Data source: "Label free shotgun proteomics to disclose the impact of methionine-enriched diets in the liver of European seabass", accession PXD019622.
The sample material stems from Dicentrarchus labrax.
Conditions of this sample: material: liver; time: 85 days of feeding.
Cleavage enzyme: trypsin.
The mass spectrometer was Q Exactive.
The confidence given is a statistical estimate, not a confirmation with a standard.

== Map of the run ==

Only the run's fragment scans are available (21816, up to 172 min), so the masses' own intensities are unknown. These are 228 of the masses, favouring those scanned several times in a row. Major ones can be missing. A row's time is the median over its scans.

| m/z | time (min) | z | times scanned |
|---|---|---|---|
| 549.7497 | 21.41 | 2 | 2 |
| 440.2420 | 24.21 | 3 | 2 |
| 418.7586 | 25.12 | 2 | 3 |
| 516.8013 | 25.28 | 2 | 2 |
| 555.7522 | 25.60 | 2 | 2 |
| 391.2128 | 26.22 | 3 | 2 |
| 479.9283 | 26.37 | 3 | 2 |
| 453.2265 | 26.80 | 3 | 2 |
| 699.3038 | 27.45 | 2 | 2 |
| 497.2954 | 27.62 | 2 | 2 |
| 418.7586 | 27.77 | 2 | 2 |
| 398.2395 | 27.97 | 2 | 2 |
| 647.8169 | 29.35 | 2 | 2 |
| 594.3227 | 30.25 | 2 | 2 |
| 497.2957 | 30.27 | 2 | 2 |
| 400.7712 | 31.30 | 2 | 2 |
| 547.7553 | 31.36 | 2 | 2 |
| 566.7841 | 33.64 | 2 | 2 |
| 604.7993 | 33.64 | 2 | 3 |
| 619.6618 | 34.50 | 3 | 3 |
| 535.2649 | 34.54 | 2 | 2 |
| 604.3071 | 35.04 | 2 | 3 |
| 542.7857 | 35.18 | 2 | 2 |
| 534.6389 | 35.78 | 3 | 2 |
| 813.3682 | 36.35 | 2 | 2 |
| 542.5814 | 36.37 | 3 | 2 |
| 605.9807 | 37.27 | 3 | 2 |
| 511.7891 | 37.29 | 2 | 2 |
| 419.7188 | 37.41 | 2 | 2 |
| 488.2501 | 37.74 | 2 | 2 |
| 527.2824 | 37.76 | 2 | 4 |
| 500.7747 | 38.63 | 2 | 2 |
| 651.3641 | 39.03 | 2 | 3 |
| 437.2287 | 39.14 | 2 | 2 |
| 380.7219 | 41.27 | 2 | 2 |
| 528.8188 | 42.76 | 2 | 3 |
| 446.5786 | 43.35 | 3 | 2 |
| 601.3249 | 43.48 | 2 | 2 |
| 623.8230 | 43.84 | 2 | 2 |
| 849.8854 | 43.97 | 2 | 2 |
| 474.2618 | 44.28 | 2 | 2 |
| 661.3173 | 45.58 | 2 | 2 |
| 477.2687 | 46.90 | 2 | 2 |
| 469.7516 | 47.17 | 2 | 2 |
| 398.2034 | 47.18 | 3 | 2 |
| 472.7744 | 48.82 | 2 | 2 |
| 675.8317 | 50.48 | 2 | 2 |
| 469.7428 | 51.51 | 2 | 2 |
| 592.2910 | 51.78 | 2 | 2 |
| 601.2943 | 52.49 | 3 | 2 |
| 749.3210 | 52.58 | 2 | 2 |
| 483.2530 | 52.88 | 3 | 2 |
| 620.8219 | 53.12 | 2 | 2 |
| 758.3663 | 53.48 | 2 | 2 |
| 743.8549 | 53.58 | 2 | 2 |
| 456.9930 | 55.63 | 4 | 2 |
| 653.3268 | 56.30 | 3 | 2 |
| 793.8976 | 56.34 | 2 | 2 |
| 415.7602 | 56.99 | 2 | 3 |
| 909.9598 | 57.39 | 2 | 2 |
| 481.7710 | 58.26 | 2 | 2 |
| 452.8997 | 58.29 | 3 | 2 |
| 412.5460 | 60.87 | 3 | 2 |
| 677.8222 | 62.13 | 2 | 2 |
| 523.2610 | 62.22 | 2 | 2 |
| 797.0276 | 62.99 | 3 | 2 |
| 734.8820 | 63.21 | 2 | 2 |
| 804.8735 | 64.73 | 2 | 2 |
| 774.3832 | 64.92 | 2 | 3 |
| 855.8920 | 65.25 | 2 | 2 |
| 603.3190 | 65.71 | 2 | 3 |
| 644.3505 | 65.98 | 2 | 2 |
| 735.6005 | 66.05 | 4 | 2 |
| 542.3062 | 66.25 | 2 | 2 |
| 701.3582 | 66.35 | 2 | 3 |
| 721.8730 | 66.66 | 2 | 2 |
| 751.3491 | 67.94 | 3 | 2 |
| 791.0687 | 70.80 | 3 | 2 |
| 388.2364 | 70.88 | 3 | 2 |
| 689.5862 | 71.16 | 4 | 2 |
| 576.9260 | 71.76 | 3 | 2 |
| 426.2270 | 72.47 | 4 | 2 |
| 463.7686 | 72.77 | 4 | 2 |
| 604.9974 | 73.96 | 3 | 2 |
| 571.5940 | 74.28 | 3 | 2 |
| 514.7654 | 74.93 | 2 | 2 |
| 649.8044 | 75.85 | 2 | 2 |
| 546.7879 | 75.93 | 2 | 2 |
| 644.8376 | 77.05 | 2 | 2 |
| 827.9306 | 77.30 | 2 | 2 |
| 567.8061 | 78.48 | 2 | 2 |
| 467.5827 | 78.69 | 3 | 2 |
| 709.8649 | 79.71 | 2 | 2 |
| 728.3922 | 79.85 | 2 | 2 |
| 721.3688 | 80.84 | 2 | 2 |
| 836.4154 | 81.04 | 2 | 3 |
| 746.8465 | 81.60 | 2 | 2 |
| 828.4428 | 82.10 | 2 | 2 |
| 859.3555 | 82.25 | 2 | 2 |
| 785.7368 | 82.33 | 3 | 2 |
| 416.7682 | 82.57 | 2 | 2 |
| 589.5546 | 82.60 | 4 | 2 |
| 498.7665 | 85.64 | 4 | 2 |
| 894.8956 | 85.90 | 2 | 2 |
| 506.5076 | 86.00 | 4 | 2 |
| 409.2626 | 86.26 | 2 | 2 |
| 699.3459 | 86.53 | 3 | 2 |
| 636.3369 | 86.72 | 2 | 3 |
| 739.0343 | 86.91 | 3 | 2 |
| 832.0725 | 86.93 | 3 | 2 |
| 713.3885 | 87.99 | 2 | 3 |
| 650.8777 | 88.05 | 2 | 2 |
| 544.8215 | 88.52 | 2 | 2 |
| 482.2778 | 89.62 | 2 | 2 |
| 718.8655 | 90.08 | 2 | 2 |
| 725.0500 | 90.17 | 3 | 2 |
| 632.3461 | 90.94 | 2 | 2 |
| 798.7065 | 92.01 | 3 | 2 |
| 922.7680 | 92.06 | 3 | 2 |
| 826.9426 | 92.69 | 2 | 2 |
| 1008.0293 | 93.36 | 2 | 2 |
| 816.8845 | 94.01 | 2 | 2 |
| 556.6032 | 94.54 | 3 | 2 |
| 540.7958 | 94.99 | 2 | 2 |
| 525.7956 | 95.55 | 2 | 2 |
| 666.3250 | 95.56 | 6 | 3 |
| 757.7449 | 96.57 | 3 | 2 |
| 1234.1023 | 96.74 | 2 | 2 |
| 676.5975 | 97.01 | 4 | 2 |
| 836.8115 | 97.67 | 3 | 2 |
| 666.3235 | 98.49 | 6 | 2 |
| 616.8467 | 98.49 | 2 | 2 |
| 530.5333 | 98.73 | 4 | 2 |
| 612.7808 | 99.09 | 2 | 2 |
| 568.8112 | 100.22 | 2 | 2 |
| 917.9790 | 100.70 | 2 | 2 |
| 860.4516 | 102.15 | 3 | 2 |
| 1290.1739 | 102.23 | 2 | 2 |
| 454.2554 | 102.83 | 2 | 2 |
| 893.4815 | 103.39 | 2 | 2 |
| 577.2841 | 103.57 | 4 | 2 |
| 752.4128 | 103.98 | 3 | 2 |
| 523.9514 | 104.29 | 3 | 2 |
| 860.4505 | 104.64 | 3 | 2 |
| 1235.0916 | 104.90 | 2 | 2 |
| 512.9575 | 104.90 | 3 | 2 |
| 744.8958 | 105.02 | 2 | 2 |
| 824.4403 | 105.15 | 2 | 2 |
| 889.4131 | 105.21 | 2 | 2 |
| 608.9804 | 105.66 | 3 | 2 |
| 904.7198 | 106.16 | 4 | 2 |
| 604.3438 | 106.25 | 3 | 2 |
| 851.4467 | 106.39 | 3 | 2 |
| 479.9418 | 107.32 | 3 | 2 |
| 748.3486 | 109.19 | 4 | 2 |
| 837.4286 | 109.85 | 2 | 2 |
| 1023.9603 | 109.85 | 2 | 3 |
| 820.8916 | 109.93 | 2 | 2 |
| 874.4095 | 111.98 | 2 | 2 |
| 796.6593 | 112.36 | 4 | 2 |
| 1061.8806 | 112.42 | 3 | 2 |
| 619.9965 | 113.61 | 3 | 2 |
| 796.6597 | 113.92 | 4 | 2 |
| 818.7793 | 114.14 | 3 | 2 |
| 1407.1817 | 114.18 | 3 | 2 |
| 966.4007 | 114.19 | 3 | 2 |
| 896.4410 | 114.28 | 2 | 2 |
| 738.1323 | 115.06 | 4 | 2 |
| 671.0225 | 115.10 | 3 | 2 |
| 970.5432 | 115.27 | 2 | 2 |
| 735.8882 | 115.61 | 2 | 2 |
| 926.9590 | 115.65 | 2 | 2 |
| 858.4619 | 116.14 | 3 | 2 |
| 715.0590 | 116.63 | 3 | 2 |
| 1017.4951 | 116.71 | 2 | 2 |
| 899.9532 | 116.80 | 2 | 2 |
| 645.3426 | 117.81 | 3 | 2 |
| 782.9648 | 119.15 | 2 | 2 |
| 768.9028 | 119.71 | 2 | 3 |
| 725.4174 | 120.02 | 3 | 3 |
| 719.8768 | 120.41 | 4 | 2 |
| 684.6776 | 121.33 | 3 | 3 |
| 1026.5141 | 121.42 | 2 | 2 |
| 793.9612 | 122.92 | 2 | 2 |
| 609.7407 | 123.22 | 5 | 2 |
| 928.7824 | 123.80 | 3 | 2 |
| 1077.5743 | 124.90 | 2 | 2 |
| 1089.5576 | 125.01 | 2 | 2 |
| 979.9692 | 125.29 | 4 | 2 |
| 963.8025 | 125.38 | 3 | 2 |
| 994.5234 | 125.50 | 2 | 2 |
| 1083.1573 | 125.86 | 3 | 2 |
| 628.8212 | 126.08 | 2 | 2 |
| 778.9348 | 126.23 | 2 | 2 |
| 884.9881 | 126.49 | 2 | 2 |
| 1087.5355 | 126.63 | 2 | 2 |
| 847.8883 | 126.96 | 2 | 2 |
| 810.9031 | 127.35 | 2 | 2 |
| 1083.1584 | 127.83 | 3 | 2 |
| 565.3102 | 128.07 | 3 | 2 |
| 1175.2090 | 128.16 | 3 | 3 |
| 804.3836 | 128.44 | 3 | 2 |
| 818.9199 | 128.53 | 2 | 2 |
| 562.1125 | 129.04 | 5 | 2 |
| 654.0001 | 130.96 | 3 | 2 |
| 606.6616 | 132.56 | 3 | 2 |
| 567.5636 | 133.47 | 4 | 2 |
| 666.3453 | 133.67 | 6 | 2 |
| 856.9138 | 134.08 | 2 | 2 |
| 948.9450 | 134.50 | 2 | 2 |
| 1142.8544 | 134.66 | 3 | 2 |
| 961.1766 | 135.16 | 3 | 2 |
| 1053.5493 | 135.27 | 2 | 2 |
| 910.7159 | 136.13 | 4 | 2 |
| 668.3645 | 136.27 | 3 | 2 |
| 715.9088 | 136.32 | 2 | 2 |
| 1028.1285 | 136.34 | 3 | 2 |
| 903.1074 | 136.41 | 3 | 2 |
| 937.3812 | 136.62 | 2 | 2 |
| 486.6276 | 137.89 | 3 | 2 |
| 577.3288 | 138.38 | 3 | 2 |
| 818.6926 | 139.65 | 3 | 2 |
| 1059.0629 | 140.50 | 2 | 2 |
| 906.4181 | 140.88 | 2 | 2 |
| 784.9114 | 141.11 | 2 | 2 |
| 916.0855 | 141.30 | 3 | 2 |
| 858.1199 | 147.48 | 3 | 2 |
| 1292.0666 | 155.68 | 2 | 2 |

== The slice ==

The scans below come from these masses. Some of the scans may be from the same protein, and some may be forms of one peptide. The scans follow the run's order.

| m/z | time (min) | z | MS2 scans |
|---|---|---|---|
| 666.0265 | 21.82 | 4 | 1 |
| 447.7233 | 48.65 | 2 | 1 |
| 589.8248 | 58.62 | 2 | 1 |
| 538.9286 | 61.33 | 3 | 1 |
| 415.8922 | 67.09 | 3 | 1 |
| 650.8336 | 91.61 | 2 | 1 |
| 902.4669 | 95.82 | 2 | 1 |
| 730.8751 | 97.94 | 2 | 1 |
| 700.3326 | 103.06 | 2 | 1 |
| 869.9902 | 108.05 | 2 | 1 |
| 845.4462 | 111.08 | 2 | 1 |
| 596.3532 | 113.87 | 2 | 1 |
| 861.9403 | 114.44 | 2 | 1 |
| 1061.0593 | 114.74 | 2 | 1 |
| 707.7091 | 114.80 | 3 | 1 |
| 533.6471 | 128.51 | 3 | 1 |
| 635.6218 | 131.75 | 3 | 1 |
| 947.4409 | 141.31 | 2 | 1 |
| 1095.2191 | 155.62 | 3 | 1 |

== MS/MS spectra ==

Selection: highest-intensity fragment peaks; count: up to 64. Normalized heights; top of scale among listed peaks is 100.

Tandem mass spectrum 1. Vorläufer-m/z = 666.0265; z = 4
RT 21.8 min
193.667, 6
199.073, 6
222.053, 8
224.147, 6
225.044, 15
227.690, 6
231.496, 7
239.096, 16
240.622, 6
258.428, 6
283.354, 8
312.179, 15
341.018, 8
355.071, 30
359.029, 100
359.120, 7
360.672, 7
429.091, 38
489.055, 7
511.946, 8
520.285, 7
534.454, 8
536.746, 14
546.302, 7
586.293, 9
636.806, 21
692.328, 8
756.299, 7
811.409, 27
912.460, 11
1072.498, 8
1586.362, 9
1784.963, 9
Ions assigned:
m/z 312.179: y2
m/z 586.293: y4
m/z 811.409: y6
m/z 912.460: y7
m/z 1072.498: y8
m/z 536.746: y8 2+
m/z 636.806: y10 2+
m/z 692.328: y11-NH3 2+
m/z 359.120: internal DDQ
Candidates:
1. AAEDDQDEEEEQSIC(+57.02)TPQHHHR: 90%
Source protein: Protein scribble homolog (A0A8C4F9Y3)

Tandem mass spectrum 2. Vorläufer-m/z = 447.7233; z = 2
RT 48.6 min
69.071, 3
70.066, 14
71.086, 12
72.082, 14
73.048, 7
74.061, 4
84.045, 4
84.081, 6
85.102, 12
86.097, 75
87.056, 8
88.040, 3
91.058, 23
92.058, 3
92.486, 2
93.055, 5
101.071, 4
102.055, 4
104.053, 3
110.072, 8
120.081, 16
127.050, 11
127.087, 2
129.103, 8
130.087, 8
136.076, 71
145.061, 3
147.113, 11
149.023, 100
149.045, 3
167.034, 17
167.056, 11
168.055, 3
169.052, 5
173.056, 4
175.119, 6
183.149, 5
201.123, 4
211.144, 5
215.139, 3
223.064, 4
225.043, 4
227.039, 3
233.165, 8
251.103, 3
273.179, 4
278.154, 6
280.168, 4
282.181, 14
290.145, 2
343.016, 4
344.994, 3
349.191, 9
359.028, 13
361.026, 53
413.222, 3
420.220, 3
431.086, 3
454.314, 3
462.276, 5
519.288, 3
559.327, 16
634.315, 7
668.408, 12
Ions assigned:
m/z 147.113: y1
m/z 278.154: y2
m/z 349.191: y3
m/z 462.276: y4
m/z 559.327: y5
m/z 280.168: y5 2+
m/z 173.056: b2
m/z 129.103: y1-H2O
m/z 130.087: y1-NH3
m/z 145.061: a2
m/z 282.181: internal PLA
m/z 413.222: internal PLAM
m/z 70.066: P immonium
m/z 84.081: K-NH3 immonium
m/z 86.097: L/I immonium
m/z 88.040: D immonium
m/z 104.053: M immonium
m/z 136.076: Y immonium
Candidates:
1. GDYPLAMK: 99%
Source protein: Stress-induced-phosphoprotein 1 (stip1, A0A8C4I188)

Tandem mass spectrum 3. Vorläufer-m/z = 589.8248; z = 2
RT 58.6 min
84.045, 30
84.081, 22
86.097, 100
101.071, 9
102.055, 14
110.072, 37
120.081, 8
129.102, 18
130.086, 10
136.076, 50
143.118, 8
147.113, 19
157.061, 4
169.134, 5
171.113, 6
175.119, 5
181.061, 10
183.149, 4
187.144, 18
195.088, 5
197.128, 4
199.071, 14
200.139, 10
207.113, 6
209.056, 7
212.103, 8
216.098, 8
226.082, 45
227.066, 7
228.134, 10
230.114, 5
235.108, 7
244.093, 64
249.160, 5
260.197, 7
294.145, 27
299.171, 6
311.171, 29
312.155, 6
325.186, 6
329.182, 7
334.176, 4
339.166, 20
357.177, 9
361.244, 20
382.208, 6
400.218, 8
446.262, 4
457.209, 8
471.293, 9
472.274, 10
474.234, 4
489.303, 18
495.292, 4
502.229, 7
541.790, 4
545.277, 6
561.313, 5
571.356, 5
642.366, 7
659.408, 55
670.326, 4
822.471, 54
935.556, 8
Ions assigned:
m/z 147.113: y1
m/z 260.197: y2
m/z 361.244: y3
m/z 489.303: y4
m/z 659.408: y6
m/z 822.471: y7
m/z 935.556: y8
m/z 244.093: b2
m/z 357.177: b3
m/z 129.102: y1-H2O
m/z 130.086: y1-NH3
m/z 471.293: y4-H2O
m/z 472.274: y4-NH3
m/z 226.082: b2-H2O
m/z 227.066: b2-NH3
m/z 339.166: b3-H2O
m/z 502.229: b4-H2O
m/z 102.055: a1
m/z 216.098: a2
m/z 329.182: a3
m/z 143.118: internal AV-CO
m/z 171.113: internal AV
m/z 200.139: internal NI-CO
m/z 207.113: internal YA-CO
m/z 212.103: internal QT-H2O
m/z 228.134: internal NI
m/z 230.114: internal QT
m/z 235.108: internal YA
m/z 299.171: internal AVQ
m/z 334.176: internal YAV
m/z 400.218: internal AVQT
m/z 84.045: E-H2O immonium
m/z 84.081: K-NH3 immonium
m/z 86.097: L/I immonium
m/z 101.071: Q immonium
m/z 136.076: Y immonium
Candidates:
1. ENIYAVQTLK: 99%
Source protein: Epsin 1a (epn1a, A0A8P4KFS4)

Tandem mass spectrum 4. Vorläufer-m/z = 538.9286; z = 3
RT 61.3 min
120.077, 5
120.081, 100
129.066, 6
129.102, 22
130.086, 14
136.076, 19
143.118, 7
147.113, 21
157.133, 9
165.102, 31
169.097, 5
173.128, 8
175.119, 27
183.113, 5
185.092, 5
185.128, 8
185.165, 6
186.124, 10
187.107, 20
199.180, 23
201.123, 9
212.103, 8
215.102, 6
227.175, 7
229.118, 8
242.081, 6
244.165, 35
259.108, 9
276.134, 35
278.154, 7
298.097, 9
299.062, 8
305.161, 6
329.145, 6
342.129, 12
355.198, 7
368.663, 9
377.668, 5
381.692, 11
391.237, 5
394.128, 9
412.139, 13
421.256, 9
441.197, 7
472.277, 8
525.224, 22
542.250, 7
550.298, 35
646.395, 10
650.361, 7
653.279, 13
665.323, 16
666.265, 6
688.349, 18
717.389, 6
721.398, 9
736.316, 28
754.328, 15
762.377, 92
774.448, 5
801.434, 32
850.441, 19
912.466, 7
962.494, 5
Ions assigned:
m/z 175.119: y1
m/z 421.256: y3
m/z 550.298: y4
m/z 665.323: y5
m/z 762.377: y6
m/z 381.692: y6 2+
m/z 962.494: y8
m/z 298.097: b2
m/z 412.139: b3
m/z 525.224: b4
m/z 653.279: b5
m/z 754.328: b6
m/z 377.668: b6 2+
m/z 305.161: y2-NH3
m/z 394.128: b3-H2O
m/z 736.316: b6-H2O
m/z 368.663: b6-H2O 2+
m/z 173.128: internal TV-CO
m/z 183.113: internal TV-H2O
m/z 201.123: internal TV
m/z 229.118: internal EV
m/z 342.129: internal PDE
m/z 441.197: internal VPDE
m/z 120.081: F immonium
Candidates:
1. HC(+57.02)NLQTVPDEVFR: 99%
Source protein: Protein scribble homolog (A0A8C4F9Y3)

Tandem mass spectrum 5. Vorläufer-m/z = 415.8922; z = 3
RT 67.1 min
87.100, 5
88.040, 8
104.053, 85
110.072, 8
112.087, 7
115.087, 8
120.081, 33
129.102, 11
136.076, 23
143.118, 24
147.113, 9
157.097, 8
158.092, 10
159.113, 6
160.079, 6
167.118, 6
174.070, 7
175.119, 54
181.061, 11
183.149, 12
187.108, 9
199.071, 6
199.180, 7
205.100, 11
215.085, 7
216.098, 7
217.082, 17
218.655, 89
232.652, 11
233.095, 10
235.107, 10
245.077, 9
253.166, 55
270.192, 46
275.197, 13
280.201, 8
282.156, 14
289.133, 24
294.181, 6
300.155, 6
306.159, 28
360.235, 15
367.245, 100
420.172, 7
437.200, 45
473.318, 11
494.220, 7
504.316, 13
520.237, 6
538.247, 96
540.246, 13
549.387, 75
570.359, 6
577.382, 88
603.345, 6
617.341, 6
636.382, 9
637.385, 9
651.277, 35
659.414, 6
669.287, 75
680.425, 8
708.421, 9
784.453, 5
Ions assigned:
m/z 175.119: y1
m/z 306.159: y2
m/z 437.200: y3
m/z 538.247: y4
m/z 669.287: y5
m/z 270.192: b2
m/z 367.245: b3
m/z 232.652: b4 2+
m/z 577.382: b5
m/z 708.421: b6
m/z 158.092: y1-NH3
m/z 289.133: y2-NH3
m/z 420.172: y3-NH3
m/z 520.237: y4-H2O
m/z 651.277: y5-H2O
m/z 253.166: b2-NH3
m/z 549.387: a5
m/z 680.425: a6
m/z 205.100: internal MT-CO
m/z 215.085: internal MT-H2O
m/z 233.095: internal MT
m/z 104.053: M immonium
m/z 112.087: R-NH3 immonium
Candidates:
1. LRPPIMTMMR: 99%
Source protein: Lanosterol 14-alpha demethylase (A0A8P4K4J6)

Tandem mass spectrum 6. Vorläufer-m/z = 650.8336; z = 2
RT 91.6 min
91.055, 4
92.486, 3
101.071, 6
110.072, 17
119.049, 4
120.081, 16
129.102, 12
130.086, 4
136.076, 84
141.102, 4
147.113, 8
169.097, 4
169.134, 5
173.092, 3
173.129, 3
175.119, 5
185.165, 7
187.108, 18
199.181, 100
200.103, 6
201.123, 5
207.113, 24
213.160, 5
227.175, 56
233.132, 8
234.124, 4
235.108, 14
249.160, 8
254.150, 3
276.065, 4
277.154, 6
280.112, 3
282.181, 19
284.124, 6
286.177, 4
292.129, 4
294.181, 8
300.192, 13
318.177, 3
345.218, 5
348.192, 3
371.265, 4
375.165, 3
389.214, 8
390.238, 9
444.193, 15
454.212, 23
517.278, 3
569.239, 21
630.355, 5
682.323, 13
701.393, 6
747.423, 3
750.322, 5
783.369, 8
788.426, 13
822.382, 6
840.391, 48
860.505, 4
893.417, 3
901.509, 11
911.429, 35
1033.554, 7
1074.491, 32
Ions assigned:
m/z 147.113: y1
m/z 294.181: y2
m/z 454.212: y3
m/z 569.239: y4
m/z 682.323: y5
m/z 783.369: y6
m/z 840.391: y7
m/z 911.429: y8
m/z 1074.491: y9
m/z 227.175: b2
m/z 390.238: b3
m/z 129.102: y1-H2O
m/z 130.086: y1-NH3
m/z 277.154: y2-NH3
m/z 822.382: y7-H2O
m/z 893.417: y8-H2O
m/z 199.181: a2
m/z 207.113: internal YA-CO
m/z 235.108: internal YA
m/z 276.065: internal DC(+57.02)
m/z 292.129: internal YAG
m/z 348.192: internal LYA
m/z 120.081: F immonium
m/z 136.076: Y immonium
Candidates:
1. LLYAGTIDC(+57.02)FK: 99%
Source protein: Mitochondrial carnitine/acylcarnitine carrier protein (A0A8C4ERX5)
Further peaks fit a co-eluting peptide: VSLVLSALQAGNK/2 at m/z 650.39, with b2 187.108, b3 300.192, y3 318.177, y4 389.214, y6 630.355, y7 701.393, y8 788.426, y9 901.509

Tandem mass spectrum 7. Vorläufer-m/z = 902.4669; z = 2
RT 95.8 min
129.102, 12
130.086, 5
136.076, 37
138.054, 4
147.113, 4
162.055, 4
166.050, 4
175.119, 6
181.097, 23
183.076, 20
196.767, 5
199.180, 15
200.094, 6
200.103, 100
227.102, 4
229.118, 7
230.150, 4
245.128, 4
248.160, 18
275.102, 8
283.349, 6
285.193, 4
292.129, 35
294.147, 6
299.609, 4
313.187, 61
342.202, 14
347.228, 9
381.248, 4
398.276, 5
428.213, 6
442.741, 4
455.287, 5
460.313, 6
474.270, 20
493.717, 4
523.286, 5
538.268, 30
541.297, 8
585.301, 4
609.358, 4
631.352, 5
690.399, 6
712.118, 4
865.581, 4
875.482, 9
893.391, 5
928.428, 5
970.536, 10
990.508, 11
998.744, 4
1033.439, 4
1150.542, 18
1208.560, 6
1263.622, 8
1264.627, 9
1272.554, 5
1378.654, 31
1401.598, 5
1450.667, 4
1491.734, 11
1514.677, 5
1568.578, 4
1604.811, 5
Ions assigned:
m/z 147.113: y1
m/z 248.160: y2
m/z 347.228: y3
m/z 460.313: y4
m/z 690.399: y6
m/z 875.482: y8
m/z 990.508: y9
m/z 1150.542: y10
m/z 1263.622: y11
m/z 1378.654: y12
m/z 1491.734: y13
m/z 1604.811: y14
m/z 200.103: b2
m/z 313.187: b3
m/z 541.297: b5
m/z 129.102: y1-H2O
m/z 130.086: y1-NH3
m/z 230.150: y2-H2O
m/z 183.076: b2-NH3
m/z 523.286: b5-H2O
m/z 285.193: a3
m/z 229.118: internal ID
m/z 342.202: internal LID
m/z 455.287: internal LIDL
m/z 1264.627: y11 isotope
Candidates:
1. AQLIDLC(+57.02)DGQTELVTK: 90%
Source protein: Family with sequence similarity 120 member A (LOC127371824, A0A8C4P0L3)
Further peaks fit a co-eluting peptide: YQLESQENFEPFM(+15.99)K/2 at m/z 903.40, with b2 292.129, y2 294.147, y4 538.268, y7 928.428, y10 1272.554, y11 1401.598, y12 1514.677

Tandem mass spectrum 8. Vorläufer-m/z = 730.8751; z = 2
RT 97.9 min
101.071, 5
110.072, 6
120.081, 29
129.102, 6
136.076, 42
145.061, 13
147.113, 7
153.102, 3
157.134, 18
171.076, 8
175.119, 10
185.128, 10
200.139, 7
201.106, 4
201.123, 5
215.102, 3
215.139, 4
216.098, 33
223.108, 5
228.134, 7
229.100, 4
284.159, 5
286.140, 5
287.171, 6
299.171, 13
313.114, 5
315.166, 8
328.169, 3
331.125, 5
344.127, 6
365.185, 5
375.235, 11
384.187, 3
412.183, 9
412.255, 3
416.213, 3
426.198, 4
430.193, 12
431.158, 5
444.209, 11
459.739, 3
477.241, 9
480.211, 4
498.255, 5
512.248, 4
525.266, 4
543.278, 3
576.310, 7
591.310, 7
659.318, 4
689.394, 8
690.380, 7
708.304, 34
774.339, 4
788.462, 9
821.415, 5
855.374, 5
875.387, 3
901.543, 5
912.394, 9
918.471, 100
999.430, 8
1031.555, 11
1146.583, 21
Ions assigned:
m/z 175.119: y1
m/z 375.235: y3
m/z 591.310: y5
m/z 690.380: y6
m/z 821.415: y7
m/z 918.471: y8
m/z 459.739: y8 2+
m/z 1031.555: y9
m/z 1146.583: y10
m/z 145.061: b2
m/z 216.098: b3
m/z 315.166: b4
m/z 430.193: b5
m/z 543.278: b6
m/z 412.183: b5-H2O
m/z 525.266: b6-H2O
m/z 287.171: a4
m/z 201.106: internal PM-CO
m/z 201.123: internal VT
m/z 215.102: internal VD
m/z 228.134: internal GAV
m/z 229.100: internal PM
m/z 286.140: internal AVD
m/z 328.169: internal PMV
Candidates:
1. SGAVDLPMVTDSIR: 99%
Source protein: Non-muscle caldesmon (cald1a, A0A8C4HGR1)

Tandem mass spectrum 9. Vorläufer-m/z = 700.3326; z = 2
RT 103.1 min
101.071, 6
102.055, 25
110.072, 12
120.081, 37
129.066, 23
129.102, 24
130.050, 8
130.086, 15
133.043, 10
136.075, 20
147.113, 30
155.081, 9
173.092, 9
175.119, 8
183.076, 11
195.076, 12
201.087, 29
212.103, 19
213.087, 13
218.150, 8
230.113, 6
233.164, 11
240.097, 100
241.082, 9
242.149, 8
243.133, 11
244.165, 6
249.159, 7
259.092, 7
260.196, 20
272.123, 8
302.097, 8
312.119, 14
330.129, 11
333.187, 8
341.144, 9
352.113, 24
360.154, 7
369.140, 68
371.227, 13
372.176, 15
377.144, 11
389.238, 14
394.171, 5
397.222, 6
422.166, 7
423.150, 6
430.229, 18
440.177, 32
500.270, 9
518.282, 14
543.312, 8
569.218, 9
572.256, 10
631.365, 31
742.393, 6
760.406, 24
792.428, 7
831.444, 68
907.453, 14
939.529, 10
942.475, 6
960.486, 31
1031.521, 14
Ions assigned:
m/z 147.113: y1
m/z 260.196: y2
m/z 389.238: y3
m/z 518.282: y4
m/z 631.365: y5
m/z 760.406: y6
m/z 831.444: y7
m/z 960.486: y8
m/z 1031.521: y9
m/z 240.097: b2
m/z 369.140: b3
m/z 440.177: b4
m/z 569.218: b5
m/z 129.102: y1-H2O
m/z 130.086: y1-NH3
m/z 371.227: y3-H2O
m/z 500.270: y4-H2O
m/z 742.393: y6-H2O
m/z 942.475: y8-H2O
m/z 352.113: b3-NH3
m/z 422.166: b4-H2O
m/z 423.150: b4-NH3
m/z 212.103: a2
m/z 341.144: a3
m/z 173.092: internal EA-CO
m/z 183.076: internal EA-H2O
m/z 201.087: internal EA
m/z 241.082: internal EE-H2O
m/z 243.133: internal EL
m/z 259.092: internal EE
m/z 272.123: internal AEA
m/z 312.119: internal EAE-H2O
m/z 330.129: internal EAE
m/z 372.176: internal ELE
m/z 101.071: Q immonium
m/z 102.055: E immonium
Candidates:
1. (-17.03)-QQEAEAELEELK: 99%
Source protein: Non-muscle caldesmon (cald1a, A0A8C4HGR1)

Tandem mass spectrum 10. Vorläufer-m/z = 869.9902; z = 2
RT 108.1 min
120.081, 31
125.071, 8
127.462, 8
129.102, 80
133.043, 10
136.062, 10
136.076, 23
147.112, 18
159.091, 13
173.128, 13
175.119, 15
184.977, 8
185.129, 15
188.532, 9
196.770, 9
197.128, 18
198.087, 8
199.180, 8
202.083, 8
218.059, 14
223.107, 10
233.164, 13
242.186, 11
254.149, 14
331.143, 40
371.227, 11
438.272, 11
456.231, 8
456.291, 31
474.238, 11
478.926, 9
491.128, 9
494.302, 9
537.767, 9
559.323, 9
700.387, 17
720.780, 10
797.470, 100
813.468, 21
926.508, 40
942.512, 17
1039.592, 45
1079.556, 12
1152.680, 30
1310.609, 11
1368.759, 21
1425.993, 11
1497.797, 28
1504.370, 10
Ions assigned:
m/z 175.119: y1
m/z 456.291: y4
m/z 797.470: y7
m/z 926.508: y8
m/z 1039.592: y9
m/z 1152.680: y10
m/z 1368.759: y12
m/z 1497.797: y13
m/z 242.186: b2
m/z 371.227: b3
m/z 700.387: b6
m/z 813.468: b7
m/z 942.512: b8
m/z 185.129: internal AI
Candidates:
1. LKESELLEPLMPAIR: 98%
Source protein: Coatomer subunit beta (copb1, A0A8C4H7M8)

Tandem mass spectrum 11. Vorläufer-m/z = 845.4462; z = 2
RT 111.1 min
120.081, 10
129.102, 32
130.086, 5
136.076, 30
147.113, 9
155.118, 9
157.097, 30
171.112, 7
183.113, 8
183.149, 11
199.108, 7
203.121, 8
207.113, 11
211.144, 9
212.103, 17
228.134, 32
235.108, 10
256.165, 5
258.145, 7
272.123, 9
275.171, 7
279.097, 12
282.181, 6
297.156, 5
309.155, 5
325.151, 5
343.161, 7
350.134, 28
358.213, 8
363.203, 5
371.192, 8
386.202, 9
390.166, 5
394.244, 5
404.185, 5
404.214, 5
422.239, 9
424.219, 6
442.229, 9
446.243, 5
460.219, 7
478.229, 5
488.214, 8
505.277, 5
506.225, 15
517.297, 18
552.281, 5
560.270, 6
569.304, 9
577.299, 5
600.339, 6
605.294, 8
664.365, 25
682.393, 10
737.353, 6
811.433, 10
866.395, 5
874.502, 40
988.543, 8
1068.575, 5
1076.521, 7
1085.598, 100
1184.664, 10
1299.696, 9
Ions assigned:
m/z 147.113: y1
m/z 275.171: y2
m/z 404.214: y3
m/z 517.297: y4
m/z 664.365: y5
m/z 874.502: y7
m/z 988.543: y8
m/z 1085.598: y9
m/z 1184.664: y10
m/z 1299.696: y11
m/z 157.097: b2
m/z 228.134: b3
m/z 506.225: b5
m/z 605.294: b6
m/z 130.086: y1-NH3
m/z 258.145: y2-NH3
m/z 386.202: y3-H2O
m/z 1068.575: y9-NH3
m/z 488.214: b5-H2O
m/z 129.102: a2
m/z 478.229: a5
m/z 577.299: a6
m/z 171.112: internal VA
m/z 183.149: internal PI-CO
m/z 207.113: internal AY-CO
m/z 211.144: internal PI
m/z 212.103: internal PN
m/z 235.108: internal AY
m/z 279.097: internal YD
m/z 309.155: internal PNP
m/z 350.134: internal AYD
m/z 358.213: internal PIF
m/z 371.192: internal LEQ
m/z 422.239: internal PNPI
m/z 569.304: internal PNPIF
m/z 600.339: internal PIFLE
m/z 682.393: internal PNPIFL
m/z 120.081: F immonium
m/z 136.076: Y immonium
Candidates:
1. GVAYDVPNPIFLEQK: 99%
Source protein: Lanosterol 14-alpha demethylase (A0A8P4K4J6)

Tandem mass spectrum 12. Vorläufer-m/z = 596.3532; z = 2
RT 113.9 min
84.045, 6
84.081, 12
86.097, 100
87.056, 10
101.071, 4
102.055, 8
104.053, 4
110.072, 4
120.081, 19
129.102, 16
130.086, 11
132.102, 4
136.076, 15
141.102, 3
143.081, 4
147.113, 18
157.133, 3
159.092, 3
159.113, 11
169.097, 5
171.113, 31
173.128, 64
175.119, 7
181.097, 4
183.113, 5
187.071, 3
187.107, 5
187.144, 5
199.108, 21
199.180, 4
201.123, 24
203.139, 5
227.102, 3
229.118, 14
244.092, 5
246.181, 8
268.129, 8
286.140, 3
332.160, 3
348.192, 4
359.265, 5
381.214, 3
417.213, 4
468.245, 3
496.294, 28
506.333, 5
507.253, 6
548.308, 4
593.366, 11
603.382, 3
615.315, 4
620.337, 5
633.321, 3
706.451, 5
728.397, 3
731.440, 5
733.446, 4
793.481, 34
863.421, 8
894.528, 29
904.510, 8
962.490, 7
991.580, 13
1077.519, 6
Ions assigned:
m/z 147.113: y1
m/z 246.181: y2
m/z 359.265: y3
m/z 506.333: y4
m/z 593.366: y5
m/z 706.451: y6
m/z 793.481: y7
m/z 894.528: y8
m/z 991.580: y9
m/z 496.294: y9 2+
m/z 201.123: b2
m/z 129.102: y1-H2O
m/z 130.086: y1-NH3
m/z 183.113: b2-H2O
m/z 381.214: b4-H2O
m/z 468.245: b5-H2O
m/z 173.128: a2
m/z 171.113: internal PT-CO
m/z 181.097: internal PT-H2O
m/z 199.108: internal PT
m/z 268.129: internal PTS-H2O
m/z 286.140: internal PTS
m/z 348.192: internal LSF
m/z 633.321: internal PTSLSF
m/z 84.081: K-NH3 immonium
m/z 86.097: L/I immonium
m/z 120.081: F immonium
Candidates:
1. SLPTSLSFLVK: 99%
Source protein: Protein scribble homolog (A0A8C4F9Y3)

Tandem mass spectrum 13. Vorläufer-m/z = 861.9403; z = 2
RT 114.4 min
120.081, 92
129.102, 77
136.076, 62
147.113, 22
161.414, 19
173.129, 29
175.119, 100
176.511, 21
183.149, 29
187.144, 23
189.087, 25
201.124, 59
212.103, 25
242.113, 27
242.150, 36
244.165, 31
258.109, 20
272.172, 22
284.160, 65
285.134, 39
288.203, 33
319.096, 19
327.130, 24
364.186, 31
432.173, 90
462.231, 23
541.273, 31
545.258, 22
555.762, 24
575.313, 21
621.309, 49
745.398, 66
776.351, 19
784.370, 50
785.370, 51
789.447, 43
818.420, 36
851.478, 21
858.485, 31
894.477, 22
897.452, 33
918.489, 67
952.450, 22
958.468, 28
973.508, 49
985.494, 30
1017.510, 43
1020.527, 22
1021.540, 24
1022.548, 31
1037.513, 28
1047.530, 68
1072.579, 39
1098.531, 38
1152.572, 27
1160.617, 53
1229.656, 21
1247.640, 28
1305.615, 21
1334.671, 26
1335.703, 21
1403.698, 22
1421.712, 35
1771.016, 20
Ions assigned:
m/z 175.119: y1
m/z 462.231: y4
m/z 575.313: y5
m/z 789.447: y7
m/z 918.489: y8
m/z 1160.617: y10
m/z 1247.640: y11
m/z 1334.671: y12
m/z 1421.712: y13
m/z 818.420: y15 2+
m/z 189.087: b2
m/z 1047.530: b10
m/z 1403.698: y13-H2O
m/z 284.160: b3-H2O
m/z 545.258: b6-H2O
Candidates:
1. STISSSLEELTLSAER: 99%
Source protein: COMM domain-containing protein 3 (COMD3, E6ZII2)

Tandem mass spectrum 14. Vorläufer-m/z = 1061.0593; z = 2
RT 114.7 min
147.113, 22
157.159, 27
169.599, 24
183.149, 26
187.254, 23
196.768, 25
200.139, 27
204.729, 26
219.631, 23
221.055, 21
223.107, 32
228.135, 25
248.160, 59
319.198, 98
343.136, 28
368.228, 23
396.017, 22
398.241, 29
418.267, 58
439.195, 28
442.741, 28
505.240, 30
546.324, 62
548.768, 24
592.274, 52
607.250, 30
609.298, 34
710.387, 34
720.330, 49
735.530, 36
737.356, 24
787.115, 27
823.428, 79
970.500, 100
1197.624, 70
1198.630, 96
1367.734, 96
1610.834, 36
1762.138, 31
Ions assigned:
m/z 147.113: y1
m/z 248.160: y2
m/z 319.198: y3
m/z 418.267: y4
m/z 546.324: y5
m/z 823.428: y7
m/z 970.500: y8
m/z 1197.624: y10
m/z 1367.734: y12
m/z 398.241: b4
m/z 609.298: b6-NH3
m/z 737.356: b7-NH3
m/z 200.139: internal IN-CO
m/z 228.135: internal IN
m/z 343.136: internal NNN
m/z 505.240: internal NYQV
m/z 1198.630: y10 isotope
Candidates:
1. LGINNNQGINIFNYQVATK: 99%
Source protein: Ankyrin repeat and FYVE domain containing 1 (ankfy1, A0A8C4E7S8)

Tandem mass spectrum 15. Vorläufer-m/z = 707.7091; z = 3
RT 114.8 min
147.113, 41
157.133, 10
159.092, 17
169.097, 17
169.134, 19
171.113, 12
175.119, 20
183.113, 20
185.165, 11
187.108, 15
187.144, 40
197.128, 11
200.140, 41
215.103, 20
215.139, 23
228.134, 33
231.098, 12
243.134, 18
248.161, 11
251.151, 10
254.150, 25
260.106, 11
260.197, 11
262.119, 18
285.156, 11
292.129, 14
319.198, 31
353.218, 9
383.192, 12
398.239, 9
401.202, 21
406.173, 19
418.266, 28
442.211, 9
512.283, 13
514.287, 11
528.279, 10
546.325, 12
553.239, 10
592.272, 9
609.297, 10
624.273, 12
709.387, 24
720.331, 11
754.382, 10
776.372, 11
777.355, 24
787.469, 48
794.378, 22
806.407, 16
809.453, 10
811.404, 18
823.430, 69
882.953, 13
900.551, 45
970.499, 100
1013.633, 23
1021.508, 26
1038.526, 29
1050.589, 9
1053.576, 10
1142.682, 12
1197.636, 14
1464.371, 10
The same neutral mass as scan 14, at another charge and at about the same time. Recurring here: scan 14's y1, y2, y3, y4, y5, y7, y8 and y10.
Ions assigned:
m/z 147.113: y1
m/z 248.161: y2
m/z 319.198: y3
m/z 418.266: y4
m/z 546.325: y5
m/z 709.387: y6
m/z 823.430: y7
m/z 970.499: y8
m/z 1197.636: y10
m/z 171.113: b2
m/z 398.239: b4
m/z 512.283: b5
m/z 754.382: b7
m/z 811.404: b8
m/z 1038.526: b10
m/z 806.407: y7-NH3
m/z 609.297: b6-NH3
m/z 794.378: b8-NH3
m/z 1021.508: b10-NH3
m/z 285.156: internal GIN
m/z 406.173: internal NYQ
m/z 553.239: internal FNYQ
Candidates:
1. LGINNNQGINIFNYQVATK: 99%
Source protein: Ankyrin repeat and FYVE domain containing 1 (ankfy1, A0A8C4E7S8)

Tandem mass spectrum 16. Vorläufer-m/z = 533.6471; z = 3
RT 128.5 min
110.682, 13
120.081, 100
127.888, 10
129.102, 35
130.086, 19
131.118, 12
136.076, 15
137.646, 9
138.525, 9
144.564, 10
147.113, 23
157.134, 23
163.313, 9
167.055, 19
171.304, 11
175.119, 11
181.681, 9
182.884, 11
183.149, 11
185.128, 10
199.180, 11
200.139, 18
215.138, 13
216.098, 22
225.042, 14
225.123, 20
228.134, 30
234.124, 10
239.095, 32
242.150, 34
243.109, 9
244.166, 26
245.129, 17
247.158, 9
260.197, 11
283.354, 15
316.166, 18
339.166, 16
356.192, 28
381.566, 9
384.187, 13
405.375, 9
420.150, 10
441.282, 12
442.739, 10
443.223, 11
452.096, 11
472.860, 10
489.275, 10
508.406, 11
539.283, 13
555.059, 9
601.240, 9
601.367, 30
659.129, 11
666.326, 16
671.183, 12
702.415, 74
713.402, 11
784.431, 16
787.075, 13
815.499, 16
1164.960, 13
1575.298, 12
Ions assigned:
m/z 147.113: y1
m/z 260.197: y2
m/z 244.166: y4 2+
m/z 601.367: y5
m/z 702.415: y6
m/z 815.499: y7
m/z 242.150: b2
m/z 356.192: b3
m/z 713.402: b6
m/z 784.431: b7
m/z 129.102: y1-H2O
m/z 130.086: y1-NH3
m/z 225.123: b2-NH3
m/z 339.166: b3-NH3
m/z 316.166: internal PFA
m/z 443.223: internal TNLN
m/z 120.081: F immonium
Candidates:
1. LQNLPFALTNLNLK: 99%
Source protein: Protein scribble homolog (A0A8C4F9Y3)

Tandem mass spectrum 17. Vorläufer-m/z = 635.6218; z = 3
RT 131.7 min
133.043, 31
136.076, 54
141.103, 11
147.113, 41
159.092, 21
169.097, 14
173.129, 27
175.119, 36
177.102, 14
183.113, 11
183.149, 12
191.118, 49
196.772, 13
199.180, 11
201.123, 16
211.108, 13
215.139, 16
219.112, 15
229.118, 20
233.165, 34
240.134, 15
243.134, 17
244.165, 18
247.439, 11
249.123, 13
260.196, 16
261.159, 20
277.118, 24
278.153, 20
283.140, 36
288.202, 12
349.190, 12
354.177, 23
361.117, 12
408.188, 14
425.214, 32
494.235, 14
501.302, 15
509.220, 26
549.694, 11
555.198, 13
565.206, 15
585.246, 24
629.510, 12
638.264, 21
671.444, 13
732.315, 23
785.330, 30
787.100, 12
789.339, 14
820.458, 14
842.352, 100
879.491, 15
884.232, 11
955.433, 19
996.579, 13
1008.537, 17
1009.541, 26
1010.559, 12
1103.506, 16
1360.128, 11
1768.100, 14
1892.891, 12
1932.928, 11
Ions assigned:
m/z 147.113: y1
m/z 278.153: y2
m/z 349.190: y3
m/z 509.220: y4
m/z 638.264: y5
m/z 785.330: y6
m/z 842.352: y7
m/z 955.433: y8
m/z 219.112: b2
m/z 1103.506: b11-NH3
m/z 191.118: a2
m/z 283.140: internal PAN
m/z 354.177: internal PANA
m/z 361.117: internal EC(+57.02)A
m/z 425.214: internal PANAA
m/z 585.246: internal PANAAC(+57.02)
m/z 133.043: C(cam) immonium
Candidates:
1. AFPANAAC(+57.02)FLGFEC(+57.02)AMK: 99%
Source protein: Mitochondrial carnitine/acylcarnitine carrier protein (A0A8C4ERX5)

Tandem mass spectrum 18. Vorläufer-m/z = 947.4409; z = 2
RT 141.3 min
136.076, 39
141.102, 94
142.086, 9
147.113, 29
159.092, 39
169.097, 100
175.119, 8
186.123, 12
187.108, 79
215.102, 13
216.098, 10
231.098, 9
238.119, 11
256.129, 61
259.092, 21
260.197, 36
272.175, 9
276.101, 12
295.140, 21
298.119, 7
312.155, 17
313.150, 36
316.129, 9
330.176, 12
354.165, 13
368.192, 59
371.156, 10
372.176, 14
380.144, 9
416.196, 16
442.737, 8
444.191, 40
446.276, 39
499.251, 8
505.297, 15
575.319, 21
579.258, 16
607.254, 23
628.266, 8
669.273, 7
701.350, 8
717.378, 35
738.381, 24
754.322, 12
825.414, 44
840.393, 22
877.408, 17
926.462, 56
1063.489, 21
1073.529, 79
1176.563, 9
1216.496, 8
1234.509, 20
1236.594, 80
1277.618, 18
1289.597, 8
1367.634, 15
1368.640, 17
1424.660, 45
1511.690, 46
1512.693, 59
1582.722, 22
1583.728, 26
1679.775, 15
Ions assigned:
m/z 147.113: y1
m/z 260.197: y2
m/z 446.276: y3
m/z 575.319: y4
m/z 738.381: y5
m/z 825.414: y6
m/z 926.462: y7
m/z 1073.529: y8
m/z 1236.594: y9
m/z 1367.634: y10
m/z 1424.660: y11
m/z 1511.690: y12
m/z 1582.722: y13
m/z 1679.775: y14
m/z 840.393: y14 2+
m/z 215.102: b2
m/z 312.155: b3
m/z 187.108: a2
m/z 141.102: internal PA-CO
m/z 169.097: internal PA
m/z 216.098: internal ASG
m/z 238.119: internal PAS-H2O
m/z 256.129: internal PAS
m/z 276.101: internal SGM
m/z 298.119: internal EW-H2O
m/z 313.150: internal PASG
m/z 316.129: internal EW
m/z 380.144: internal SYE
m/z 444.191: internal PASGM
m/z 607.254: internal PASGMY
m/z 136.076: Y immonium
m/z 159.092: W immonium
m/z 1368.640: y10 isotope
m/z 1512.693: y12 isotope
m/z 1583.728: y13 isotope
Candidates:
1. DVPASGMYFTSYEWLK: 99%
Source protein: Mitochondrial carnitine/acylcarnitine carrier protein (A0A8C4ERX5)

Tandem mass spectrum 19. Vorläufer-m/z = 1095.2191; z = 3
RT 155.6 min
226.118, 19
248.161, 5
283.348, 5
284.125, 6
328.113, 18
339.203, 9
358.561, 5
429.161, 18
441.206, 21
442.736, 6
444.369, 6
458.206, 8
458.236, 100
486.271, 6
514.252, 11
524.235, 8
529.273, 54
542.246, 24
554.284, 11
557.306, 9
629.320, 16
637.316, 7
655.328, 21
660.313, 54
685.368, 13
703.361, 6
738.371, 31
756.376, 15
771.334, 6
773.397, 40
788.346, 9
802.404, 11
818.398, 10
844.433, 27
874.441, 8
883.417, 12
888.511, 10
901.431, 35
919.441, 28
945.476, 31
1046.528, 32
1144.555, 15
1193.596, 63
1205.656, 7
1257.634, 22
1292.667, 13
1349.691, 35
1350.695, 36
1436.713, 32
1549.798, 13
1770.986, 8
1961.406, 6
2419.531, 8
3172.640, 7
Ions assigned:
m/z 458.236: y4
m/z 529.273: y5
m/z 660.313: y6
m/z 773.397: y7
m/z 844.433: y8
m/z 945.476: y9
m/z 1046.528: y10
m/z 1193.596: y11
m/z 1292.667: y12
m/z 1349.691: y13
m/z 1436.713: y14
m/z 1549.798: y15
m/z 429.161: b4
m/z 542.246: b5
m/z 655.328: b6
m/z 756.376: b7
m/z 919.441: b8
m/z 1144.555: b10
m/z 1257.634: b11
m/z 441.206: y4-NH3
m/z 524.235: b5-H2O
m/z 637.316: b6-H2O
m/z 738.371: b7-H2O
m/z 901.431: b8-H2O
m/z 514.252: a5
m/z 226.118: internal PQ
m/z 284.125: internal PGE
m/z 328.113: internal PDD
m/z 339.203: internal PQL
m/z 486.271: internal PQLF
m/z 554.284: internal PDDIL
m/z 557.306: internal PQLFA
m/z 1350.695: y13 isotope
Candidates:
1. TPDDILTYPQLFAAGMLSGVFTTAIMAPGER: 99%
Source protein: Mitochondrial carnitine/acylcarnitine carrier protein (A0A8C4ERX5)

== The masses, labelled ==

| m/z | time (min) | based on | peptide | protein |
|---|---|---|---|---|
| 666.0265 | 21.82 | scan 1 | AAEDDQDEEEEQSIC(+57.02)TPQHHHR | Protein scribble homolog (A0A8C4F9Y3) |
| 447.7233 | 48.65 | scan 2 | GDYPLAMK | stip1 |
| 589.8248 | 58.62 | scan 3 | ENIYAVQTLK | epn1a |
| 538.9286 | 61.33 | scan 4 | HC(+57.02)NLQTVPDEVFR | Protein scribble homolog (A0A8C4F9Y3) |
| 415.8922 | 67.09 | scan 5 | LRPPIMTMMR | Lanosterol 14-alpha demethylase (A0A8P4K4J6) |
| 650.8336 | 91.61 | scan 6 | LLYAGTIDC(+57.02)FK | Mitochondrial carnitine/acylcarnitine carrier protein (A0A8C4ERX5) |
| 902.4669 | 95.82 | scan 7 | AQLIDLC(+57.02)DGQTELVTK | Family with sequence similarity 120 member A (A0A8C4P0L3) |
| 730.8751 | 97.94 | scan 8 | SGAVDLPMVTDSIR | cald1a |
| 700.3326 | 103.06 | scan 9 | (-17.03)-QQEAEAELEELK | cald1a |
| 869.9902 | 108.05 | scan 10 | LKESELLEPLMPAIR | copb1 |
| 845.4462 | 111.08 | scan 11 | GVAYDVPNPIFLEQK | Lanosterol 14-alpha demethylase (A0A8P4K4J6) |
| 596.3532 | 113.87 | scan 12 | SLPTSLSFLVK | Protein scribble homolog (A0A8C4F9Y3) |
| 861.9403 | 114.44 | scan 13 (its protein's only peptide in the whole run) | STISSSLEELTLSAER | COMD3 (rests on one peptide) |
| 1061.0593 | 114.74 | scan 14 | LGINNNQGINIFNYQVATK | ankfy1 |
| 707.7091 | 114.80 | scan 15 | LGINNNQGINIFNYQVATK | ankfy1 |
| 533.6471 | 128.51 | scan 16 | LQNLPFALTNLNLK | Protein scribble homolog (A0A8C4F9Y3) |
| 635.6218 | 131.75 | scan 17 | AFPANAAC(+57.02)FLGFEC(+57.02)AMK | Mitochondrial carnitine/acylcarnitine carrier protein (A0A8C4ERX5) |
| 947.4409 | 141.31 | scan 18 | DVPASGMYFTSYEWLK | Mitochondrial carnitine/acylcarnitine carrier protein (A0A8C4ERX5) |
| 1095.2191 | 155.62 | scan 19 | TPDDILTYPQLFAAGMLSGVFTTAIMAPGER | Mitochondrial carnitine/acylcarnitine carrier protein (A0A8C4ERX5) |

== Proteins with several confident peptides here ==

- Scans 1, 4, 12 and 16: 4 peptides of Protein scribble homolog (A0A8C4F9Y3). These scans cover residues 21-33, 165-175, 370-383 and 656-677 of its 1765 residues.
- Scans 5 and 11: 2 peptides of Lanosterol 14-alpha demethylase (A0A8P4K4J6). These scans cover residues 145-159 and 376-385 of its 506 residues.
- Scans 6, 17, 18 and 19: 4 peptides of Mitochondrial carnitine/acylcarnitine carrier protein (A0A8C4ERX5). These scans cover residues 119-129, 172-202, 248-263 and 345-361 of its 370 residues.
- Scans 8 and 9: 2 peptides of Non-muscle caldesmon (cald1a, A0A8C4HGR1). These scans cover residues 381-392 and 518-531 of its 625 residues.